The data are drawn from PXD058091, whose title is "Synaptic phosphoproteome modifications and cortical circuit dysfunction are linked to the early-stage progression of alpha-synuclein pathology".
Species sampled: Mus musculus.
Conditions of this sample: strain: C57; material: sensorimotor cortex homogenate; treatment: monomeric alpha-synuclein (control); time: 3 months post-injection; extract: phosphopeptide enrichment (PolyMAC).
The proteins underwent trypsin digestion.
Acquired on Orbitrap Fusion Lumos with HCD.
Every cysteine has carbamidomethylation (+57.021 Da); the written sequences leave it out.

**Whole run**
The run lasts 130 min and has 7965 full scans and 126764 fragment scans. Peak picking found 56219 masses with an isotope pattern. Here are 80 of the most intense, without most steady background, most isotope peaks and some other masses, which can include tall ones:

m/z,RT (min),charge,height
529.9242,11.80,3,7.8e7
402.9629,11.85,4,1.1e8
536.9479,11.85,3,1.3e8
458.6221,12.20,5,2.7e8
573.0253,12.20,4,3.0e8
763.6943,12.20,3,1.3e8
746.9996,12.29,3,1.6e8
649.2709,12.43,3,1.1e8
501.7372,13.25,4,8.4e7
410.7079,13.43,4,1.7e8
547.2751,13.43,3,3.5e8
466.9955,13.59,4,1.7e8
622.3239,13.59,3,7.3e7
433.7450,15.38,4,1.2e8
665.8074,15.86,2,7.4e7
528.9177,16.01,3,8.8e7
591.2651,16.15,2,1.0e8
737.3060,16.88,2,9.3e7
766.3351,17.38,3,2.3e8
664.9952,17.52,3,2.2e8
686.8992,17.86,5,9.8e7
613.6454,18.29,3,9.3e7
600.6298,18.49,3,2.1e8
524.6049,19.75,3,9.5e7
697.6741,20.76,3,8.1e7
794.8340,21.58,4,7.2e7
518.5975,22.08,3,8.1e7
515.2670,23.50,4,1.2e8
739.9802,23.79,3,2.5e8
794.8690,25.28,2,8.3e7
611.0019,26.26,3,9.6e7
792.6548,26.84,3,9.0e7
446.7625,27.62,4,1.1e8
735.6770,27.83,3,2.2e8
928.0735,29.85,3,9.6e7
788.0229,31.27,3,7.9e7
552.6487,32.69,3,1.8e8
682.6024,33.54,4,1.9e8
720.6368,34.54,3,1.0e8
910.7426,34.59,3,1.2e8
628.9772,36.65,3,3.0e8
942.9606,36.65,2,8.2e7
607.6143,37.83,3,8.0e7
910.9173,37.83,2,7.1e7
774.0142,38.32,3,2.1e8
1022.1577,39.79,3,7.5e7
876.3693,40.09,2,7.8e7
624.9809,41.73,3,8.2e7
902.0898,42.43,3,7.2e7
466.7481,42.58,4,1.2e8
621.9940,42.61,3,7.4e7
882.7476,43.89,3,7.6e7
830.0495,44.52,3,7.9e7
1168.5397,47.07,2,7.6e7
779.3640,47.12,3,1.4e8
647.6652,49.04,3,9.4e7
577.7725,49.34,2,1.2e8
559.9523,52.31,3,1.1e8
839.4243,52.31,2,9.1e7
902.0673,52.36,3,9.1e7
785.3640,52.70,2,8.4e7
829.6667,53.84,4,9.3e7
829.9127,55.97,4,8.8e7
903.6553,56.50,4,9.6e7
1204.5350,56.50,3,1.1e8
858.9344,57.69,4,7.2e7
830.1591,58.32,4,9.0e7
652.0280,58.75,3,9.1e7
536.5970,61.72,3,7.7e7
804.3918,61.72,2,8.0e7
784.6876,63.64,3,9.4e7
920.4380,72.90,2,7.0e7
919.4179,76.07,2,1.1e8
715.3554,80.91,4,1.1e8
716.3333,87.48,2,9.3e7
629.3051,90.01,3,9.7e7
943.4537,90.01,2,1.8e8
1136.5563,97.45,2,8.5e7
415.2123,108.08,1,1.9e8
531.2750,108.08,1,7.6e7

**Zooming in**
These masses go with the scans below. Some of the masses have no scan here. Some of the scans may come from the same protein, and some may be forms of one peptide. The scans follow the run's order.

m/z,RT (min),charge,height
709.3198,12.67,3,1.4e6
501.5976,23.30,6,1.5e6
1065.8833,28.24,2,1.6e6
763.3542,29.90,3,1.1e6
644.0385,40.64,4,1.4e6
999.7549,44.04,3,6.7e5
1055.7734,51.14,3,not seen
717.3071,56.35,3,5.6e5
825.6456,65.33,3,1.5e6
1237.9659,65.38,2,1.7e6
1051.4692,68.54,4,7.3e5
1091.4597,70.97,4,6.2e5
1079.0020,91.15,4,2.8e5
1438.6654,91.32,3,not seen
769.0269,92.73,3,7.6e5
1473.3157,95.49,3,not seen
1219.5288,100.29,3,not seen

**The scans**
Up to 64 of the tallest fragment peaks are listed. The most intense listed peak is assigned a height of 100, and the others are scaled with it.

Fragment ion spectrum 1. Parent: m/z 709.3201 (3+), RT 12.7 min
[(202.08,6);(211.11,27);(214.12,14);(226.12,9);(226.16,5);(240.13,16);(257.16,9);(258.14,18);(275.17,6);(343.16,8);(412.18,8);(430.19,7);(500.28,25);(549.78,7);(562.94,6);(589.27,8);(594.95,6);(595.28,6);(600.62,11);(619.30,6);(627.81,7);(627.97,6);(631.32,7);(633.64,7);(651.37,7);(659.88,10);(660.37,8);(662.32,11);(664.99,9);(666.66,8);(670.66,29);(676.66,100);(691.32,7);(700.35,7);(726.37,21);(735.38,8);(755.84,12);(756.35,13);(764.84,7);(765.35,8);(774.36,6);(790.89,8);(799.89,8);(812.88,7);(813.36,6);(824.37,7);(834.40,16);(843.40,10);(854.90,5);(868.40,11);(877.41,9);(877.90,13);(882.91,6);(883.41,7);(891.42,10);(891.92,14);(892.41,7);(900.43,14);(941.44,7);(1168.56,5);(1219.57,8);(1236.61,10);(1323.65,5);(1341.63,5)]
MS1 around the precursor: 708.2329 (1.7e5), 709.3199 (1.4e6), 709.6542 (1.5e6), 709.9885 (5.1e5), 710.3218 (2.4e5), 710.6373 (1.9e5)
Assignments:
- 275.17: y(2)+
- 500.28: y(4)+
- 726.37: y(6)+
- 549.78: y(9)++
- 892.41: y(15)++
- 343.16: b(3)+
- 430.19: b(4)+
- 774.36: b(7)+
- 257.16: y(2)-H2O+
- 258.14: y(2)-NH3+
- 627.81: y(11)-H3PO4++
- 1341.63: y(12)-H3PO4+
- 735.38: y(13)-H3PO4++
- 799.89: y(14)-H3PO4++
- 843.40: y(15)-H3PO4++
- 900.43: y(16)-H3PO4++
- 211.11: b(2)-H2O+
- 412.18: b(4)-H2O+
- 756.35: b(7)-H2O+
- 764.84: b(14)-H3PO4++
- 877.41: b(16)-H3PO4++
- 941.44: b(17)-H3PO4++
- 676.66: precursor-H3PO4+++
- 202.08: int. NS
- 214.12: int. VN
- 226.12: int. PQ
- 765.35: b(14)-H3PO4++ isotope
- 877.90: b(16)-H3PO4++ isotope
Peptide matches: {"[Acetyl]-SVNSEKSSS[Phospho]SERPEPQQK": "50%", "[Acetyl]-SVNSEKSS[Phospho]SSERPEPQQK": "40%", "[Acetyl]-SVNSEKSSSS[Phospho]ERPEPQQK": "5%"}
The site of the modification is ambiguous.
Source protein: SRSF protein kinase 2 (Srpk2, O54781)

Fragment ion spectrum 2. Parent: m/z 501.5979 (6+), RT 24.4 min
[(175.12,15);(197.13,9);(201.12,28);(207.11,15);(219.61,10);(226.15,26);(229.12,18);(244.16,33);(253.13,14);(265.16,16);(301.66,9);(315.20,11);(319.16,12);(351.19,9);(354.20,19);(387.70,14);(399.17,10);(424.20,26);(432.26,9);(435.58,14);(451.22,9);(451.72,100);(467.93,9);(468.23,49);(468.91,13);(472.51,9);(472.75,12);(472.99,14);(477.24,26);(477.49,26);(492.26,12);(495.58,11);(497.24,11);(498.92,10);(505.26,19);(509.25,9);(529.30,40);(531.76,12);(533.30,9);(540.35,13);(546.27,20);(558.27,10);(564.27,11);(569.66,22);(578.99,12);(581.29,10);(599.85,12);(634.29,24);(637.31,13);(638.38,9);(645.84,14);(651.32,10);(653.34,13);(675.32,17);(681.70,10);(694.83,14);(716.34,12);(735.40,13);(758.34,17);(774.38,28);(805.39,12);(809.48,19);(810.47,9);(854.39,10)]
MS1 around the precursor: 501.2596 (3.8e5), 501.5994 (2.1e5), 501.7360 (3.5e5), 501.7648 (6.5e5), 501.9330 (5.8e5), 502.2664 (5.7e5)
Assignments:
- 175.12: y(1)+
- 432.26: y(4)+
- 529.30: y(5)+
- 265.16: y(5)++
- 424.20: y(12)+++
- 351.19: b(3)+
- 219.61: b(4)++
- 509.25: b(5)+
- 637.31: b(6)+
- 319.16: b(6)++
- 533.30: b(15)+++
- 578.99: b(16)+++
Peptide matches: {"RGHSAQIAKPIRPGQHPAAS[Phospho]PTHPGTVR": "70%", "RGHSAQIAKPIRPGQHPAASPT[Phospho]HPGTVR": "15%"}
The site of the modification is ambiguous.
Source protein: Kinesin-1 heavy chain (Kif5b, Q61768)

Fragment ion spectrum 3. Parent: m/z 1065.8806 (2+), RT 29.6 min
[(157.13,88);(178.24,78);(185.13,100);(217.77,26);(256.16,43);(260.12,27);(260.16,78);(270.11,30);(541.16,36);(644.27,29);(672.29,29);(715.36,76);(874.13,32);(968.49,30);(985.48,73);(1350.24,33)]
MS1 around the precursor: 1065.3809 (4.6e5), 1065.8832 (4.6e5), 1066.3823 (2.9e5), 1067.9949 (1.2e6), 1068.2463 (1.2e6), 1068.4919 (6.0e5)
Assignments: none made
Peptide matches: unknown

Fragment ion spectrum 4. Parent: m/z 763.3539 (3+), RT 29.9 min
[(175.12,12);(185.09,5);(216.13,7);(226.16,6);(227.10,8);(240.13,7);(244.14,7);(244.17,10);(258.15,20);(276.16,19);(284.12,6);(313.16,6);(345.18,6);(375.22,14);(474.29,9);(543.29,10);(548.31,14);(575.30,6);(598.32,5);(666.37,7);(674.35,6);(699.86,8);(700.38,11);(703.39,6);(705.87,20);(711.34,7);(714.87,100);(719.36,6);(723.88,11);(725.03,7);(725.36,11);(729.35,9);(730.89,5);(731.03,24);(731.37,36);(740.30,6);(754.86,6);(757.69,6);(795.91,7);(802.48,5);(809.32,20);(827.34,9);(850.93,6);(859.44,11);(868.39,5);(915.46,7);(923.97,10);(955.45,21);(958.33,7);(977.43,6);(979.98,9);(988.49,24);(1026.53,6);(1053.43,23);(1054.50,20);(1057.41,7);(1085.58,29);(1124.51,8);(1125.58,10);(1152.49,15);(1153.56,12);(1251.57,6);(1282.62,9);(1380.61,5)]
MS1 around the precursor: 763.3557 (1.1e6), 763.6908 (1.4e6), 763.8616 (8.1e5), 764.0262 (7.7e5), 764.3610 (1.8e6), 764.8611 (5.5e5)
Assignments:
- 276.16: y(2)+
- 575.30: y(5)+
- 703.39: y(6)+
- 802.48: y(7)+
- 1085.58: y(10)+
- 543.29: y(10)++
- 258.15: y(2)-H2O+
- 598.32: y(11)-H2O++
- 958.33: b(9)-H2O+
- 977.43: b(10)-H3PO4+
- 1057.41: b(10)-H2O+
- 757.69: precursor-NH3+++
Peptide matches: {"ETGTEHS[Phospho]PGVQPADVKEVAEK": "70%", "ETGT[Phospho]EHSPGVQPADVKEVAEK": "10%", "ET[Phospho]GTEHSPGVQPADVKEVAEK": "10%"}
The site of the modification is ambiguous.
Source protein: Mth938 domain-containing protein (Aamdc, Q8R0P4)

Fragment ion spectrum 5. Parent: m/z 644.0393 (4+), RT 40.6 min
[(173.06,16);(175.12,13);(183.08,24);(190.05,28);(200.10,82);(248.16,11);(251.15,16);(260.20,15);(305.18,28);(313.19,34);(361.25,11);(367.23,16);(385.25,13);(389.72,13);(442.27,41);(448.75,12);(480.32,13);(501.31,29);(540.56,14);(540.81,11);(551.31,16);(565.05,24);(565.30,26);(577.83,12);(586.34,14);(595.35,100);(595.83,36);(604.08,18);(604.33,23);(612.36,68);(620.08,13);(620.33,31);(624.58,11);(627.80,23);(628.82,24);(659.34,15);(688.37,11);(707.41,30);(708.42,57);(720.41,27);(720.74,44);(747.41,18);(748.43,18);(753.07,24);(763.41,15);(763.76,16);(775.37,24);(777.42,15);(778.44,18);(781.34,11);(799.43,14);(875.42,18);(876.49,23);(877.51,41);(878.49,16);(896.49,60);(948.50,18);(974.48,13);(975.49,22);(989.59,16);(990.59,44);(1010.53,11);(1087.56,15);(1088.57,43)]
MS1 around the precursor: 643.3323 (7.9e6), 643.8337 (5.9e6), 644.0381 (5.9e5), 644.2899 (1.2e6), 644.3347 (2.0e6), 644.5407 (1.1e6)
Assignments:
- 305.18: y(3)+
- 501.31: y(5)+
- 251.15: y(5)++
- 799.43: y(8)+
- 896.49: y(9)+
- 448.75: y(9)++
- 1010.53: y(10)+
- 173.06: b(2)+
- 565.30: y(11)-H2O++
Peptide matches: {"DGSTRLS[Phospho]LDDDGNHNPPSNPVTGK": "60%", "DGS[Phospho]TRLSLDDDGNHNPPSNPVTGK": "20%", "DGST[Phospho]RLSLDDDGNHNPPSNPVTGK": "10%"}
The site of the modification is ambiguous.
Source protein: Bridge-like lipid transfer protein family member 3B (Bltp3b, A2RSJ4)

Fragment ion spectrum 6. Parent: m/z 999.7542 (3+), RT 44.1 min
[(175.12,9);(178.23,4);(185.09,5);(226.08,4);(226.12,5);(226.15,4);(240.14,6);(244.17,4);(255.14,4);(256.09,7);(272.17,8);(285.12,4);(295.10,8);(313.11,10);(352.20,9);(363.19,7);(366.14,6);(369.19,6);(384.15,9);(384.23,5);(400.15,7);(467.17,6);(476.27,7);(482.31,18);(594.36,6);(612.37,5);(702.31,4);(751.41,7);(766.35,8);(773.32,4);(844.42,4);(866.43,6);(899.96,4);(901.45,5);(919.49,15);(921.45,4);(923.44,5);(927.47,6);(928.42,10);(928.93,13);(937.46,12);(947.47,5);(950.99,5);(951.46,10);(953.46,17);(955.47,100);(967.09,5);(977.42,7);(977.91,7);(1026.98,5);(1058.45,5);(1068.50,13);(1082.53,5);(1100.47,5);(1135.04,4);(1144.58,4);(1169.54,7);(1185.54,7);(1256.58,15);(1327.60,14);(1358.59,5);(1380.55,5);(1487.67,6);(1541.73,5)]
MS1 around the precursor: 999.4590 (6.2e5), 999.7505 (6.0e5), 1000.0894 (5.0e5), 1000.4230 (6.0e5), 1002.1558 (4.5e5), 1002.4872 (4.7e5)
Assignments:
- 175.12: y(1)+
- 751.41: y(6)+
- 866.43: y(7)+
- 953.46: y(8)+
- 1068.50: y(9)+
- 1169.54: y(10)+
- 1256.58: y(11)+
- 1327.60: y(12)+
- 1541.73: y(14)+
- 400.15: b(5)-H3PO4+
- 967.09: precursor-H3PO4+++
Peptide matches: {"S[Phospho]GSGEMTSEGSHTKDVASTDSDSVLNYR": "45%", "SGS[Phospho]GEMTSEGSHTKDVASTDSDSVLNYR": "15%", "SGSGEMTS[Phospho]EGSHTKDVASTDSDSVLNYR": "10%", "SGSGEMTSEGS[Phospho]HTKDVASTDSDSVLNYR": "5%"}
The site of the modification is ambiguous.
Source protein: Bridge-like lipid transfer protein family member 3B (Bltp3b, A2RSJ4), if the peptide is right

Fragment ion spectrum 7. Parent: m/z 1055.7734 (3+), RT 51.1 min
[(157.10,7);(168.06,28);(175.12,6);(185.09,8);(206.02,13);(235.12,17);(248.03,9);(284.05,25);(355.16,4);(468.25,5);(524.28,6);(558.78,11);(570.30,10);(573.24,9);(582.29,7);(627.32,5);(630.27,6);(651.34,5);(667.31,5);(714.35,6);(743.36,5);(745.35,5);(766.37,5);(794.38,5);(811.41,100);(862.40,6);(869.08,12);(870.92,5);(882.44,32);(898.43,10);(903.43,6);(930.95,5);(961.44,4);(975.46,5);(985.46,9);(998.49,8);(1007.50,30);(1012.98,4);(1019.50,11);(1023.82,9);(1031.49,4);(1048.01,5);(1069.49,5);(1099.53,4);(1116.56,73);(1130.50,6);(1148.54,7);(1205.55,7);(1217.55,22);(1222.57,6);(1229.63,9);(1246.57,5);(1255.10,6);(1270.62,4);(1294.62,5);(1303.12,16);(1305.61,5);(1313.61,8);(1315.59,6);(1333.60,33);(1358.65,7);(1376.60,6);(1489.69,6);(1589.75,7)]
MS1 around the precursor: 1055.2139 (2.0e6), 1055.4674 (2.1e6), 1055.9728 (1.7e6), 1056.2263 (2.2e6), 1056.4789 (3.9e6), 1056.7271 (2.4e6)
Assignments:
- 175.12: y(1)+
- 651.34: y(5)+
- 766.37: y(6)+
- 903.43: y(7)+
- 1031.49: y(8)+
- 468.25: b(5)-NH3+
Peptide matches: {"GLKEGINPGYDDYADS[Phospho]DEDQHDAYLER": "20%", "GLKEGINPGY[Phospho]DDYADSDEDQHDAYLER": "20%", "GLKEGINPGYDDY[Phospho]ADSDEDQHDAYLER": "15%"}
The site of the modification is ambiguous.
Source protein: FACT complex subunit SSRP1 (Ssrp1, Q08943), if the peptide is right

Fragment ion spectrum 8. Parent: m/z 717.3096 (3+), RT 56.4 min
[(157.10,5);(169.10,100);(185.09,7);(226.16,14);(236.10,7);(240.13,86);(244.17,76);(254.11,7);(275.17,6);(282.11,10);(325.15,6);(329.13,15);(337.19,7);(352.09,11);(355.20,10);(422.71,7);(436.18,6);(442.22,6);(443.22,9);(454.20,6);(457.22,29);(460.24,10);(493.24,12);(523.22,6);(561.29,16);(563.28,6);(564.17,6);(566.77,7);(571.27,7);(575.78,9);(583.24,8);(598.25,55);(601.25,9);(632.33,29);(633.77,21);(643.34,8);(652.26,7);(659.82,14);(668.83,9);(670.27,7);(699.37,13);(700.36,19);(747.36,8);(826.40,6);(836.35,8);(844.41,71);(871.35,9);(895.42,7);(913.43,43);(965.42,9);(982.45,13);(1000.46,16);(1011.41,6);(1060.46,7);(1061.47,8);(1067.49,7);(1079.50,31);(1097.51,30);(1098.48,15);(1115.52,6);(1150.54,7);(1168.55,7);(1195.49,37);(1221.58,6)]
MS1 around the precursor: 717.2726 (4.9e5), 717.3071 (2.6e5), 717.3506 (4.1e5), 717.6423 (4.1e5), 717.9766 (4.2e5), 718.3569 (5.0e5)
Assignments:
- 643.34: y(5)+
- 1067.49: b(9)+
- 493.24: y(9)-H3PO4++
Peptide matches: {"ETEHISSPWGESS[Phospho]PEELR": "30%", "ETEHISSPWGES[Phospho]SPEELR": "15%", "ETEHISS[Phospho]PWGESSPEELR": "10%", "ETEHIS[Phospho]SPWGESSPEELR": "5%"}
The site of the modification is ambiguous.
Source protein: GATOR2 complex protein WDR59 (Wdr59, Q8C0M0), if the peptide is right

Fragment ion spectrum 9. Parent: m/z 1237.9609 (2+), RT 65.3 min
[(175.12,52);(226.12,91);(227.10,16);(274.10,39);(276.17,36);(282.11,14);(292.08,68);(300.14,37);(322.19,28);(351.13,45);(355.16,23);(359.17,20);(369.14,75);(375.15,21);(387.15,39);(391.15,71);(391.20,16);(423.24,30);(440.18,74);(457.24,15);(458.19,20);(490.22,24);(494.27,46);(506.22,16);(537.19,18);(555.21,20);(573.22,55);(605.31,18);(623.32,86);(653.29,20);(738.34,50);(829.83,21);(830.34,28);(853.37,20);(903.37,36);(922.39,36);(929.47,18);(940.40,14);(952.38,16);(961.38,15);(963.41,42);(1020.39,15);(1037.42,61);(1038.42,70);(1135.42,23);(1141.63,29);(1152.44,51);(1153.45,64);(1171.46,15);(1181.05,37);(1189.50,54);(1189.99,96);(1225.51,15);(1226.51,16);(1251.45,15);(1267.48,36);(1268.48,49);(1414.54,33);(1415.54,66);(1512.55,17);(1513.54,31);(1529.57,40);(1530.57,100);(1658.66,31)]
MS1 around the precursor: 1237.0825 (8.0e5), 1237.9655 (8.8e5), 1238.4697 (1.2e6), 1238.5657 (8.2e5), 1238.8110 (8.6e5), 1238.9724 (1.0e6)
Assignments:
- 175.12: y(1)+
- 322.19: y(2)+
- 423.24: y(3)+
- 494.27: y(4)+
- 623.32: y(5)+
- 738.34: y(6)+
- 853.37: y(7)+
- 387.15: b(4)+
- 458.19: b(5)+
- 573.22: b(6)+
- 963.41: b(9)+
- 1225.51: b(11)+
- 605.31: y(5)-H2O+
- 922.39: y(8)-H3PO4+
- 1037.42: y(9)-H3PO4+
- 1152.44: y(10)-H3PO4+
- 1267.48: y(11)-H3PO4+
- 1414.54: y(12)-H3PO4+
- 1529.57: y(13)-H3PO4+
- 282.11: b(3)-H2O+
- 369.14: b(4)-H2O+
- 440.18: b(5)-H2O+
- 555.21: b(6)-H2O+
- 274.10: int. SAD
- 375.15: int. TSAD
- 391.20: int. DFK
- 506.22: int. DFKD
- 1038.42: y(9)-H3PO4+ isotope
- 1153.45: y(10)-H3PO4+ isotope
- 1226.51: b(11)+ isotope
- 1268.48: y(11)-H3PO4+ isotope
Peptide matches: {"[Gln->pyro-Glu]-QSTSADFKDFDDDS[Phospho]DDEATFR": "99%"}
Source protein: Poly(A) binding protein, cytoplasmic 1-like 2A (Pabpc1l2a, A0ABA7IW68)

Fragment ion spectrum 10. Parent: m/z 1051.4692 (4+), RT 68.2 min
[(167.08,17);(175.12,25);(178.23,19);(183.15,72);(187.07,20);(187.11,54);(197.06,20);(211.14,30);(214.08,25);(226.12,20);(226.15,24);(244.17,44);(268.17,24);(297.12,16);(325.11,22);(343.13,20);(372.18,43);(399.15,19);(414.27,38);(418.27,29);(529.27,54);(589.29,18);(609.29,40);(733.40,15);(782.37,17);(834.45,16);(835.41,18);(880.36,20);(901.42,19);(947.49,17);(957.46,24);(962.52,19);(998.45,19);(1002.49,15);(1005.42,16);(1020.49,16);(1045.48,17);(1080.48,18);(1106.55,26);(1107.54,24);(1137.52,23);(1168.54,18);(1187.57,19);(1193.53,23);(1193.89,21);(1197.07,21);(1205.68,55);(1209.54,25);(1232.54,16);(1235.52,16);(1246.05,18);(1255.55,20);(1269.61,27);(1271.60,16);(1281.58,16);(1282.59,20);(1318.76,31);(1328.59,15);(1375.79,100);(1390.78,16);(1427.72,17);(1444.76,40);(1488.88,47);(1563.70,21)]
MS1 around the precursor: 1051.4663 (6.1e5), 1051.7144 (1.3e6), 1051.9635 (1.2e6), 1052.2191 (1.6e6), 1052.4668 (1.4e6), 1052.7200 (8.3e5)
Assignments:
- 418.27: y(4)+
- 733.40: y(7)+
- 834.45: y(8)+
- 962.52: y(9)+
- 1106.55: y(11)+
- 1444.76: y(14)+
- 1246.05: y(22)++
- 589.29: b(11)++
- 1427.72: y(14)-NH3+
- 187.11: a(2)+
Peptide matches: {"DVPLGPEDPKEEDGSFDY[Phospho]SDEDNKPLQGSQTSLDGTIK": "45%", "DVPLGPEDPKEEDGSFDYS[Phospho]DEDNKPLQGSQTSLDGTIK": "10%"}
The site of the modification is ambiguous.
Source protein: Neurofascin (Nfasc, Q810U3), if the peptide is right

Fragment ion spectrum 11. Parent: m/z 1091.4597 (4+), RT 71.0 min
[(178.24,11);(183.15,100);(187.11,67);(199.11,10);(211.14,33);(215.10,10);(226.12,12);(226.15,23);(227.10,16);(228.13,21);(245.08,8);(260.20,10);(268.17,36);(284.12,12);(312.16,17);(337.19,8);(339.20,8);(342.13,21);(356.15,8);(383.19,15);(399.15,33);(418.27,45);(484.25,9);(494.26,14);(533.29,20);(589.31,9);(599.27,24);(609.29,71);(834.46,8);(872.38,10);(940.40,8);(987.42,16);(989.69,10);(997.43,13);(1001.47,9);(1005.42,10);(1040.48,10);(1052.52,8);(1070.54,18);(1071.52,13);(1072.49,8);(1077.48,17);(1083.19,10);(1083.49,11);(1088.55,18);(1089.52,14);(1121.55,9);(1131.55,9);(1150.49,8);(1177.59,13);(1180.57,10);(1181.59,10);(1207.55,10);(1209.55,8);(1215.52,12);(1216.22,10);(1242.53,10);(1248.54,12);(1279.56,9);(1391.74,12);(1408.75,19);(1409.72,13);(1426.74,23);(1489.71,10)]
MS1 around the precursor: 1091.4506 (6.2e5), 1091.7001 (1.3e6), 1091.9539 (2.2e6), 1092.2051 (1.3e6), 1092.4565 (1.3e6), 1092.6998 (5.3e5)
Assignments:
- 260.20: y(2)+
- 418.27: y(4)+
- 533.29: y(5)+
- 834.46: y(8)+
- 215.10: b(2)+
- 312.16: b(3)+
- 187.11: a(2)+
- 268.17: int. PLG
- 284.12: int. GPE
- 339.20: int. PLQ
- 342.13: int. PED
- 399.15: int. GPED
- 494.26: int. PLGPE
- 599.27: int. PKEED
- 609.29: int. PLGPED
Peptide matches: {"DVPLGPEDPKEEDGS[Phospho]FDYS[Phospho]DEDNKPLQGS[Phospho]QTSLDGTIK": "20%", "DVPLGPEDPKEEDGS[Phospho]FDY[Phospho]SDEDNKPLQGS[Phospho]QTSLDGTIK": "10%", "DVPLGPEDPKEEDGSFDY[Phospho]S[Phospho]DEDNKPLQGS[Phospho]QTSLDGTIK": "10%"}
The site of the modification is ambiguous.
Source protein: Neurofascin (Nfasc, Q810U3), if the peptide is right

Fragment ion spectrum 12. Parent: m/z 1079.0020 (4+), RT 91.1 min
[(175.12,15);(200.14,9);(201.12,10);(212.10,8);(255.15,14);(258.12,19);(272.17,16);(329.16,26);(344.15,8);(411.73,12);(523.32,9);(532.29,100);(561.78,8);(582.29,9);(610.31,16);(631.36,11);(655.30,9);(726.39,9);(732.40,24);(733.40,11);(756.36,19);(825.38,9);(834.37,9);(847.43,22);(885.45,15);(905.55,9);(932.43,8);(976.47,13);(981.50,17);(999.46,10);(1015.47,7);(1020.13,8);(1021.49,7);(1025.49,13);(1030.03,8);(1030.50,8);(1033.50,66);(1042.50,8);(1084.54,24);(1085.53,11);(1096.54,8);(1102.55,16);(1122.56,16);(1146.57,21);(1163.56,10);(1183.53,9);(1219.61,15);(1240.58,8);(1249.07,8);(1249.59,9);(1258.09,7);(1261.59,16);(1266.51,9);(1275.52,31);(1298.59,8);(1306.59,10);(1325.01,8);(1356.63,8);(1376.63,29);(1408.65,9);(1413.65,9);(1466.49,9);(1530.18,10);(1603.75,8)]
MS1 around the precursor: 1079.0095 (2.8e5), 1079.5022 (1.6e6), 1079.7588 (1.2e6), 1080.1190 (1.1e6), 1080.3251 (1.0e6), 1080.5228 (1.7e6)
Assignments:
- 175.12: y(1)+
- 272.17: y(2)+
- 532.29: y(4)+
- 631.36: y(5)+
- 732.40: y(6)+
- 847.43: y(7)+
- 976.47: y(8)+
- 1033.50: y(9)+
- 1146.57: y(10)+
- 1261.59: y(11)+
- 1376.63: y(12)+
- 1603.75: y(14)+
- 655.30: b(11)++
- 1408.65: b(12)+
- 834.37: b(15)++
- 255.15: y(2)-NH3+
- 1015.47: y(9)-H2O+
- 1258.09: y(24)-H2O++
- 885.45: b(8)-H3PO4+
- 825.38: b(15)-H2O++
- 932.43: b(17)-H2O++
- 1183.53: b(23)-NH3++
- 201.12: int. SI
- 344.15: int. IDD
Peptide matches: {"DSILHLHS[Phospho]PTQVDSGITDNGGGTLDVNIDDIGEDTVPYPR": "70%", "DS[Phospho]ILHLHSPTQVDSGITDNGGGTLDVNIDDIGEDTVPYPR": "10%"}
The site of the modification is ambiguous.
Source protein: RIMS-binding protein 2 (Rimbp2, A0A571BDA2)

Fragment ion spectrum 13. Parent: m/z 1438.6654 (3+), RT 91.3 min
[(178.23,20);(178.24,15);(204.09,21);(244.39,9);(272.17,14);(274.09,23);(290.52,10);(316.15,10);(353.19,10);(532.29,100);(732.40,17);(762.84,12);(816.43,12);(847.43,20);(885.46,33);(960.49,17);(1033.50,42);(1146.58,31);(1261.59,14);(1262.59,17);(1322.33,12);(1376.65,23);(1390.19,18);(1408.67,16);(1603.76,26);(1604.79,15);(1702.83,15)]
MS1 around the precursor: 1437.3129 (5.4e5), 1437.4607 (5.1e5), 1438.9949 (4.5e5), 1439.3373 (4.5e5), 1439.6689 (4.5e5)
Assignments:
- 272.17: y(2)+
- 532.29: y(4)+
- 732.40: y(6)+
- 847.43: y(7)+
- 1033.50: y(9)+
- 1146.58: y(10)+
- 1261.59: y(11)+
- 1376.65: y(12)+
- 1603.76: y(14)+
- 1702.83: y(15)+
- 316.15: b(3)+
- 816.43: b(7)+
- 1408.67: b(12)+
- 885.46: b(8)-H3PO4+
- 1262.59: y(11)+ isotope
Peptide matches: {"DSILHLHS[Phospho]PTQVDSGITDN[Deamidated]GGGTLDVNIDDIGEDTVPYPR": "70%", "DSILHLHS[Phospho]PTQ[Deamidated]VDSGITDNGGGTLDVNIDDIGEDTVPYPR": "10%", "DSILHLHS[Phospho]PTQVDSGITDNGGGTLDVNIDDIGEDTVPYPR selected as M+1": "10%"}
Either deamidation, or the instrument picked a heavier isotope.
Source protein: RIMS-binding protein 2 (Rimbp2, A0A571BDA2)

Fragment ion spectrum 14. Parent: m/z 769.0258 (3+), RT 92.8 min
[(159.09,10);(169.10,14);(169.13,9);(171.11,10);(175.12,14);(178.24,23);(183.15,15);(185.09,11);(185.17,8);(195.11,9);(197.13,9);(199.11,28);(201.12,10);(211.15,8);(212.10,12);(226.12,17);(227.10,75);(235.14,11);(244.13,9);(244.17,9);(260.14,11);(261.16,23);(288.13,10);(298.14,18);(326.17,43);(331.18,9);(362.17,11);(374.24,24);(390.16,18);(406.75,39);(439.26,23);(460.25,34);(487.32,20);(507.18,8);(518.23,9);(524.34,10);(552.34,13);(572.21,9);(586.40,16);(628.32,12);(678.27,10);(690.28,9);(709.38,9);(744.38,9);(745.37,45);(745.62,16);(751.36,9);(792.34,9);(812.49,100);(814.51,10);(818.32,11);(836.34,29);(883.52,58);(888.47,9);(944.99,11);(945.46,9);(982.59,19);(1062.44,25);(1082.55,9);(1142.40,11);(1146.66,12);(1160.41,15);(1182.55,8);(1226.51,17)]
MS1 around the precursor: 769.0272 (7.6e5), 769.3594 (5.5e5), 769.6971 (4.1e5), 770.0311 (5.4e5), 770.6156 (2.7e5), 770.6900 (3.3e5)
Assignments:
- 261.16: y(2)+
- 374.24: y(3)+
- 487.32: y(4)+
- 244.17: y(4)++
- 586.40: y(5)+
- 812.49: y(7)+
- 406.75: y(7)++
- 883.52: y(8)+
- 982.59: y(9)+
- 288.13: b(2)+
- 1160.41: b(9)+
- 244.13: y(2)-NH3+
- 678.27: b(5)-H2O+
- 836.34: b(7)-H3PO4+
- 1062.44: b(9)-H3PO4+
- 1142.40: b(9)-H2O+
- 260.14: a(2)+
- 298.14: int. APE
- 326.17: int. PEV
- 390.16: int. PEY
- 439.26: int. PEVI
- 552.34: int. PEVIL
- 159.09: W immonium
Peptide matches: {"TWTFCGT[Phospho]PEYVAPEVILNK": "55%", "TWT[Phospho]FCGTPEYVAPEVILNK": "40%", "T[Phospho]WTFCGTPEYVAPEVILNK": "5%"}
The site of the modification is ambiguous.
Source protein: cGMP-dependent protein kinase 2 (Prkg2, Q61410)

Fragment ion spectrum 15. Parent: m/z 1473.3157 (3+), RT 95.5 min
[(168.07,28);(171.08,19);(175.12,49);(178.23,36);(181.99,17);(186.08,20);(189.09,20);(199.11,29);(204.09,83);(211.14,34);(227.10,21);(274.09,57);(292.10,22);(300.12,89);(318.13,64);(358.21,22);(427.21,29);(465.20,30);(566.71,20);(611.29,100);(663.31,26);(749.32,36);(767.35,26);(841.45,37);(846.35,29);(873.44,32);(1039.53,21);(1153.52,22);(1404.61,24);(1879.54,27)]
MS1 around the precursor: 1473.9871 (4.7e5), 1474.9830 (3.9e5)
Assignments:
- 175.12: y(1)+
- 611.29: y(5)+
- 846.35: y(14)++
- 189.09: b(2)+
- 318.13: b(3)+
- 465.20: b(4)+
- 663.31: b(6)+
- 873.44: b(8)+
- 767.35: y(7)-H3PO4+
- 171.08: b(2)-H2O+
- 300.12: b(3)-H2O+
- 199.11: int. PT
- 211.14: int. PL
- 227.10: int. EP
- 358.21: int. PLF
Peptide matches: {"TSEFPTPLFSGPLEPVACGSVISEGS[Phospho]PLTEQEESS[Phospho]PSHDR": "20%", "TSEFPTPLFS[Phospho]GPLEPVACGSVISEGSPLTEQEESS[Phospho]PSHDR": "15%", "TSEFPTPLFSGPLEPVACGS[Phospho]VISEGSPLTEQEESS[Phospho]PSHDR": "5%", "TSEFPTPLFSGPLEPVACGSVIS[Phospho]EGSPLTEQEESS[Phospho]PSHDR": "5%"}
The site of the modification is ambiguous.
Source protein: SRSF protein kinase 2 (Srpk2, O54781), if the peptide is right

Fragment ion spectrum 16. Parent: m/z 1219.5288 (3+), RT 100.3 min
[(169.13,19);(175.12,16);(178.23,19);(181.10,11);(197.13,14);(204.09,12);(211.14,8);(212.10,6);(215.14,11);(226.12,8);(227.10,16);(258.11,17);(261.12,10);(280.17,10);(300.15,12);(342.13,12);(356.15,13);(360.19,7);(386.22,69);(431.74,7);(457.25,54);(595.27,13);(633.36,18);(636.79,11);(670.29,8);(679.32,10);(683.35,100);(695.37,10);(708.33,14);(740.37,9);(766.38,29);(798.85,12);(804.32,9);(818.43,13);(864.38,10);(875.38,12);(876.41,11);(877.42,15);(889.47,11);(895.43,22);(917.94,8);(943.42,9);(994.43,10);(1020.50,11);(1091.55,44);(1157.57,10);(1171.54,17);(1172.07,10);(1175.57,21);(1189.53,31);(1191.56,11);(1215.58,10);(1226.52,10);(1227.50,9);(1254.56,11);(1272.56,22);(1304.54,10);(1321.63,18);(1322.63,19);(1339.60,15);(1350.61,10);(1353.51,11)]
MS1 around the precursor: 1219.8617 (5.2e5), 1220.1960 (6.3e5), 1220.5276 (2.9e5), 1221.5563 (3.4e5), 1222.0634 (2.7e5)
Assignments:
- 175.12: y(1)+
- 386.22: y(3)+
- 457.25: y(4)+
- 683.35: y(6)+
- 1189.53: y(10)+
- 595.27: y(10)++
- 215.14: b(2)+
- 766.38: y(7)-H3PO4+
- 895.43: y(8)-H3PO4+
- 1091.55: y(10)-H3PO4+
- 1272.56: y(11)-H3PO4+
- 1353.51: y(11)-NH3+
- 636.79: y(11)-H3PO4++
- 197.13: b(2)-H2O+
- 360.19: b(3)-H2O+
- 212.10: int. PN
- 227.10: int. PE
- 258.11: int. QE
- 300.15: int. LGE
Peptide matches: {"LTYSQETCENLQEMLGELFT[Phospho]PVET[Phospho]PEAPNR": "90%"}
Source protein: Syntaxin-binding protein 5 (Stxbp5, Q8K400)

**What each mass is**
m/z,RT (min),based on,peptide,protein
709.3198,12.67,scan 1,[Acetyl]-SVNSEKSSS[Phospho]SERPEPQQK (site uncertain),Srpk2
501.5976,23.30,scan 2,RGHSAQIAKPIRPGQHPAAS[Phospho]PTHPGTVR (site uncertain),Kif5b
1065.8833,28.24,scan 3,not assigned,-
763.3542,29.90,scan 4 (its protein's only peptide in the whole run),ETGTEHS[Phospho]PGVQPADVKEVAEK (site uncertain),Aamdc (rests on one peptide)
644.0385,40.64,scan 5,DGSTRLS[Phospho]LDDDGNHNPPSNPVTGK (site uncertain),Bltp3b
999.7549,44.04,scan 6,S[Phospho]GSGEMTSEGSHTKDVASTDSDSVLNYR (only a guess),"Bltp3b, if the peptide is right"
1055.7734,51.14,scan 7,GLKEGINPGYDDYADS[Phospho]DEDQHDAYLER (only a guess),"Ssrp1, if the peptide is right"
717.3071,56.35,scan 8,ETEHISSPWGESS[Phospho]PEELR (only a guess),"Wdr59, if the peptide is right"
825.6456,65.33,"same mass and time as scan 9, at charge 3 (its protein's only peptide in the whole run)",[Gln->pyro-Glu]-QSTSADFKDFDDDS[Phospho]DDEATFR,Pabpc1l2a (rests on one peptide)
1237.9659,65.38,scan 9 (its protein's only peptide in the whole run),[Gln->pyro-Glu]-QSTSADFKDFDDDS[Phospho]DDEATFR,Pabpc1l2a (rests on one peptide)
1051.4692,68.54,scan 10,DVPLGPEDPKEEDGSFDY[Phospho]SDEDNKPLQGSQTSLDGTIK (only a guess),"Nfasc, if the peptide is right"
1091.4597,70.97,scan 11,DVPLGPEDPKEEDGS[Phospho]FDYS[Phospho]DEDNKPLQGS[Phospho]QTSLDGTIK (only a guess),"Nfasc, if the peptide is right"
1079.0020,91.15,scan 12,DSILHLHS[Phospho]PTQVDSGITDNGGGTLDVNIDDIGEDTVPYPR (site uncertain),Rimbp2
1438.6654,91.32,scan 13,DSILHLHS[Phospho]PTQVDSGITDN[Deamidated]GGGTLDVNIDDIGEDTVPYPR (uncertain),Rimbp2
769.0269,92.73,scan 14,TWTFCGT[Phospho]PEYVAPEVILNK (site uncertain),Prkg2
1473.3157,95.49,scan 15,TSEFPTPLFSGPLEPVACGSVISEGS[Phospho]PLTEQEESS[Phospho]PSHDR (only a guess),"Srpk2, if the peptide is right"
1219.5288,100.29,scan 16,LTYSQETCENLQEMLGELFT[Phospho]PVET[Phospho]PEAPNR,Stxbp5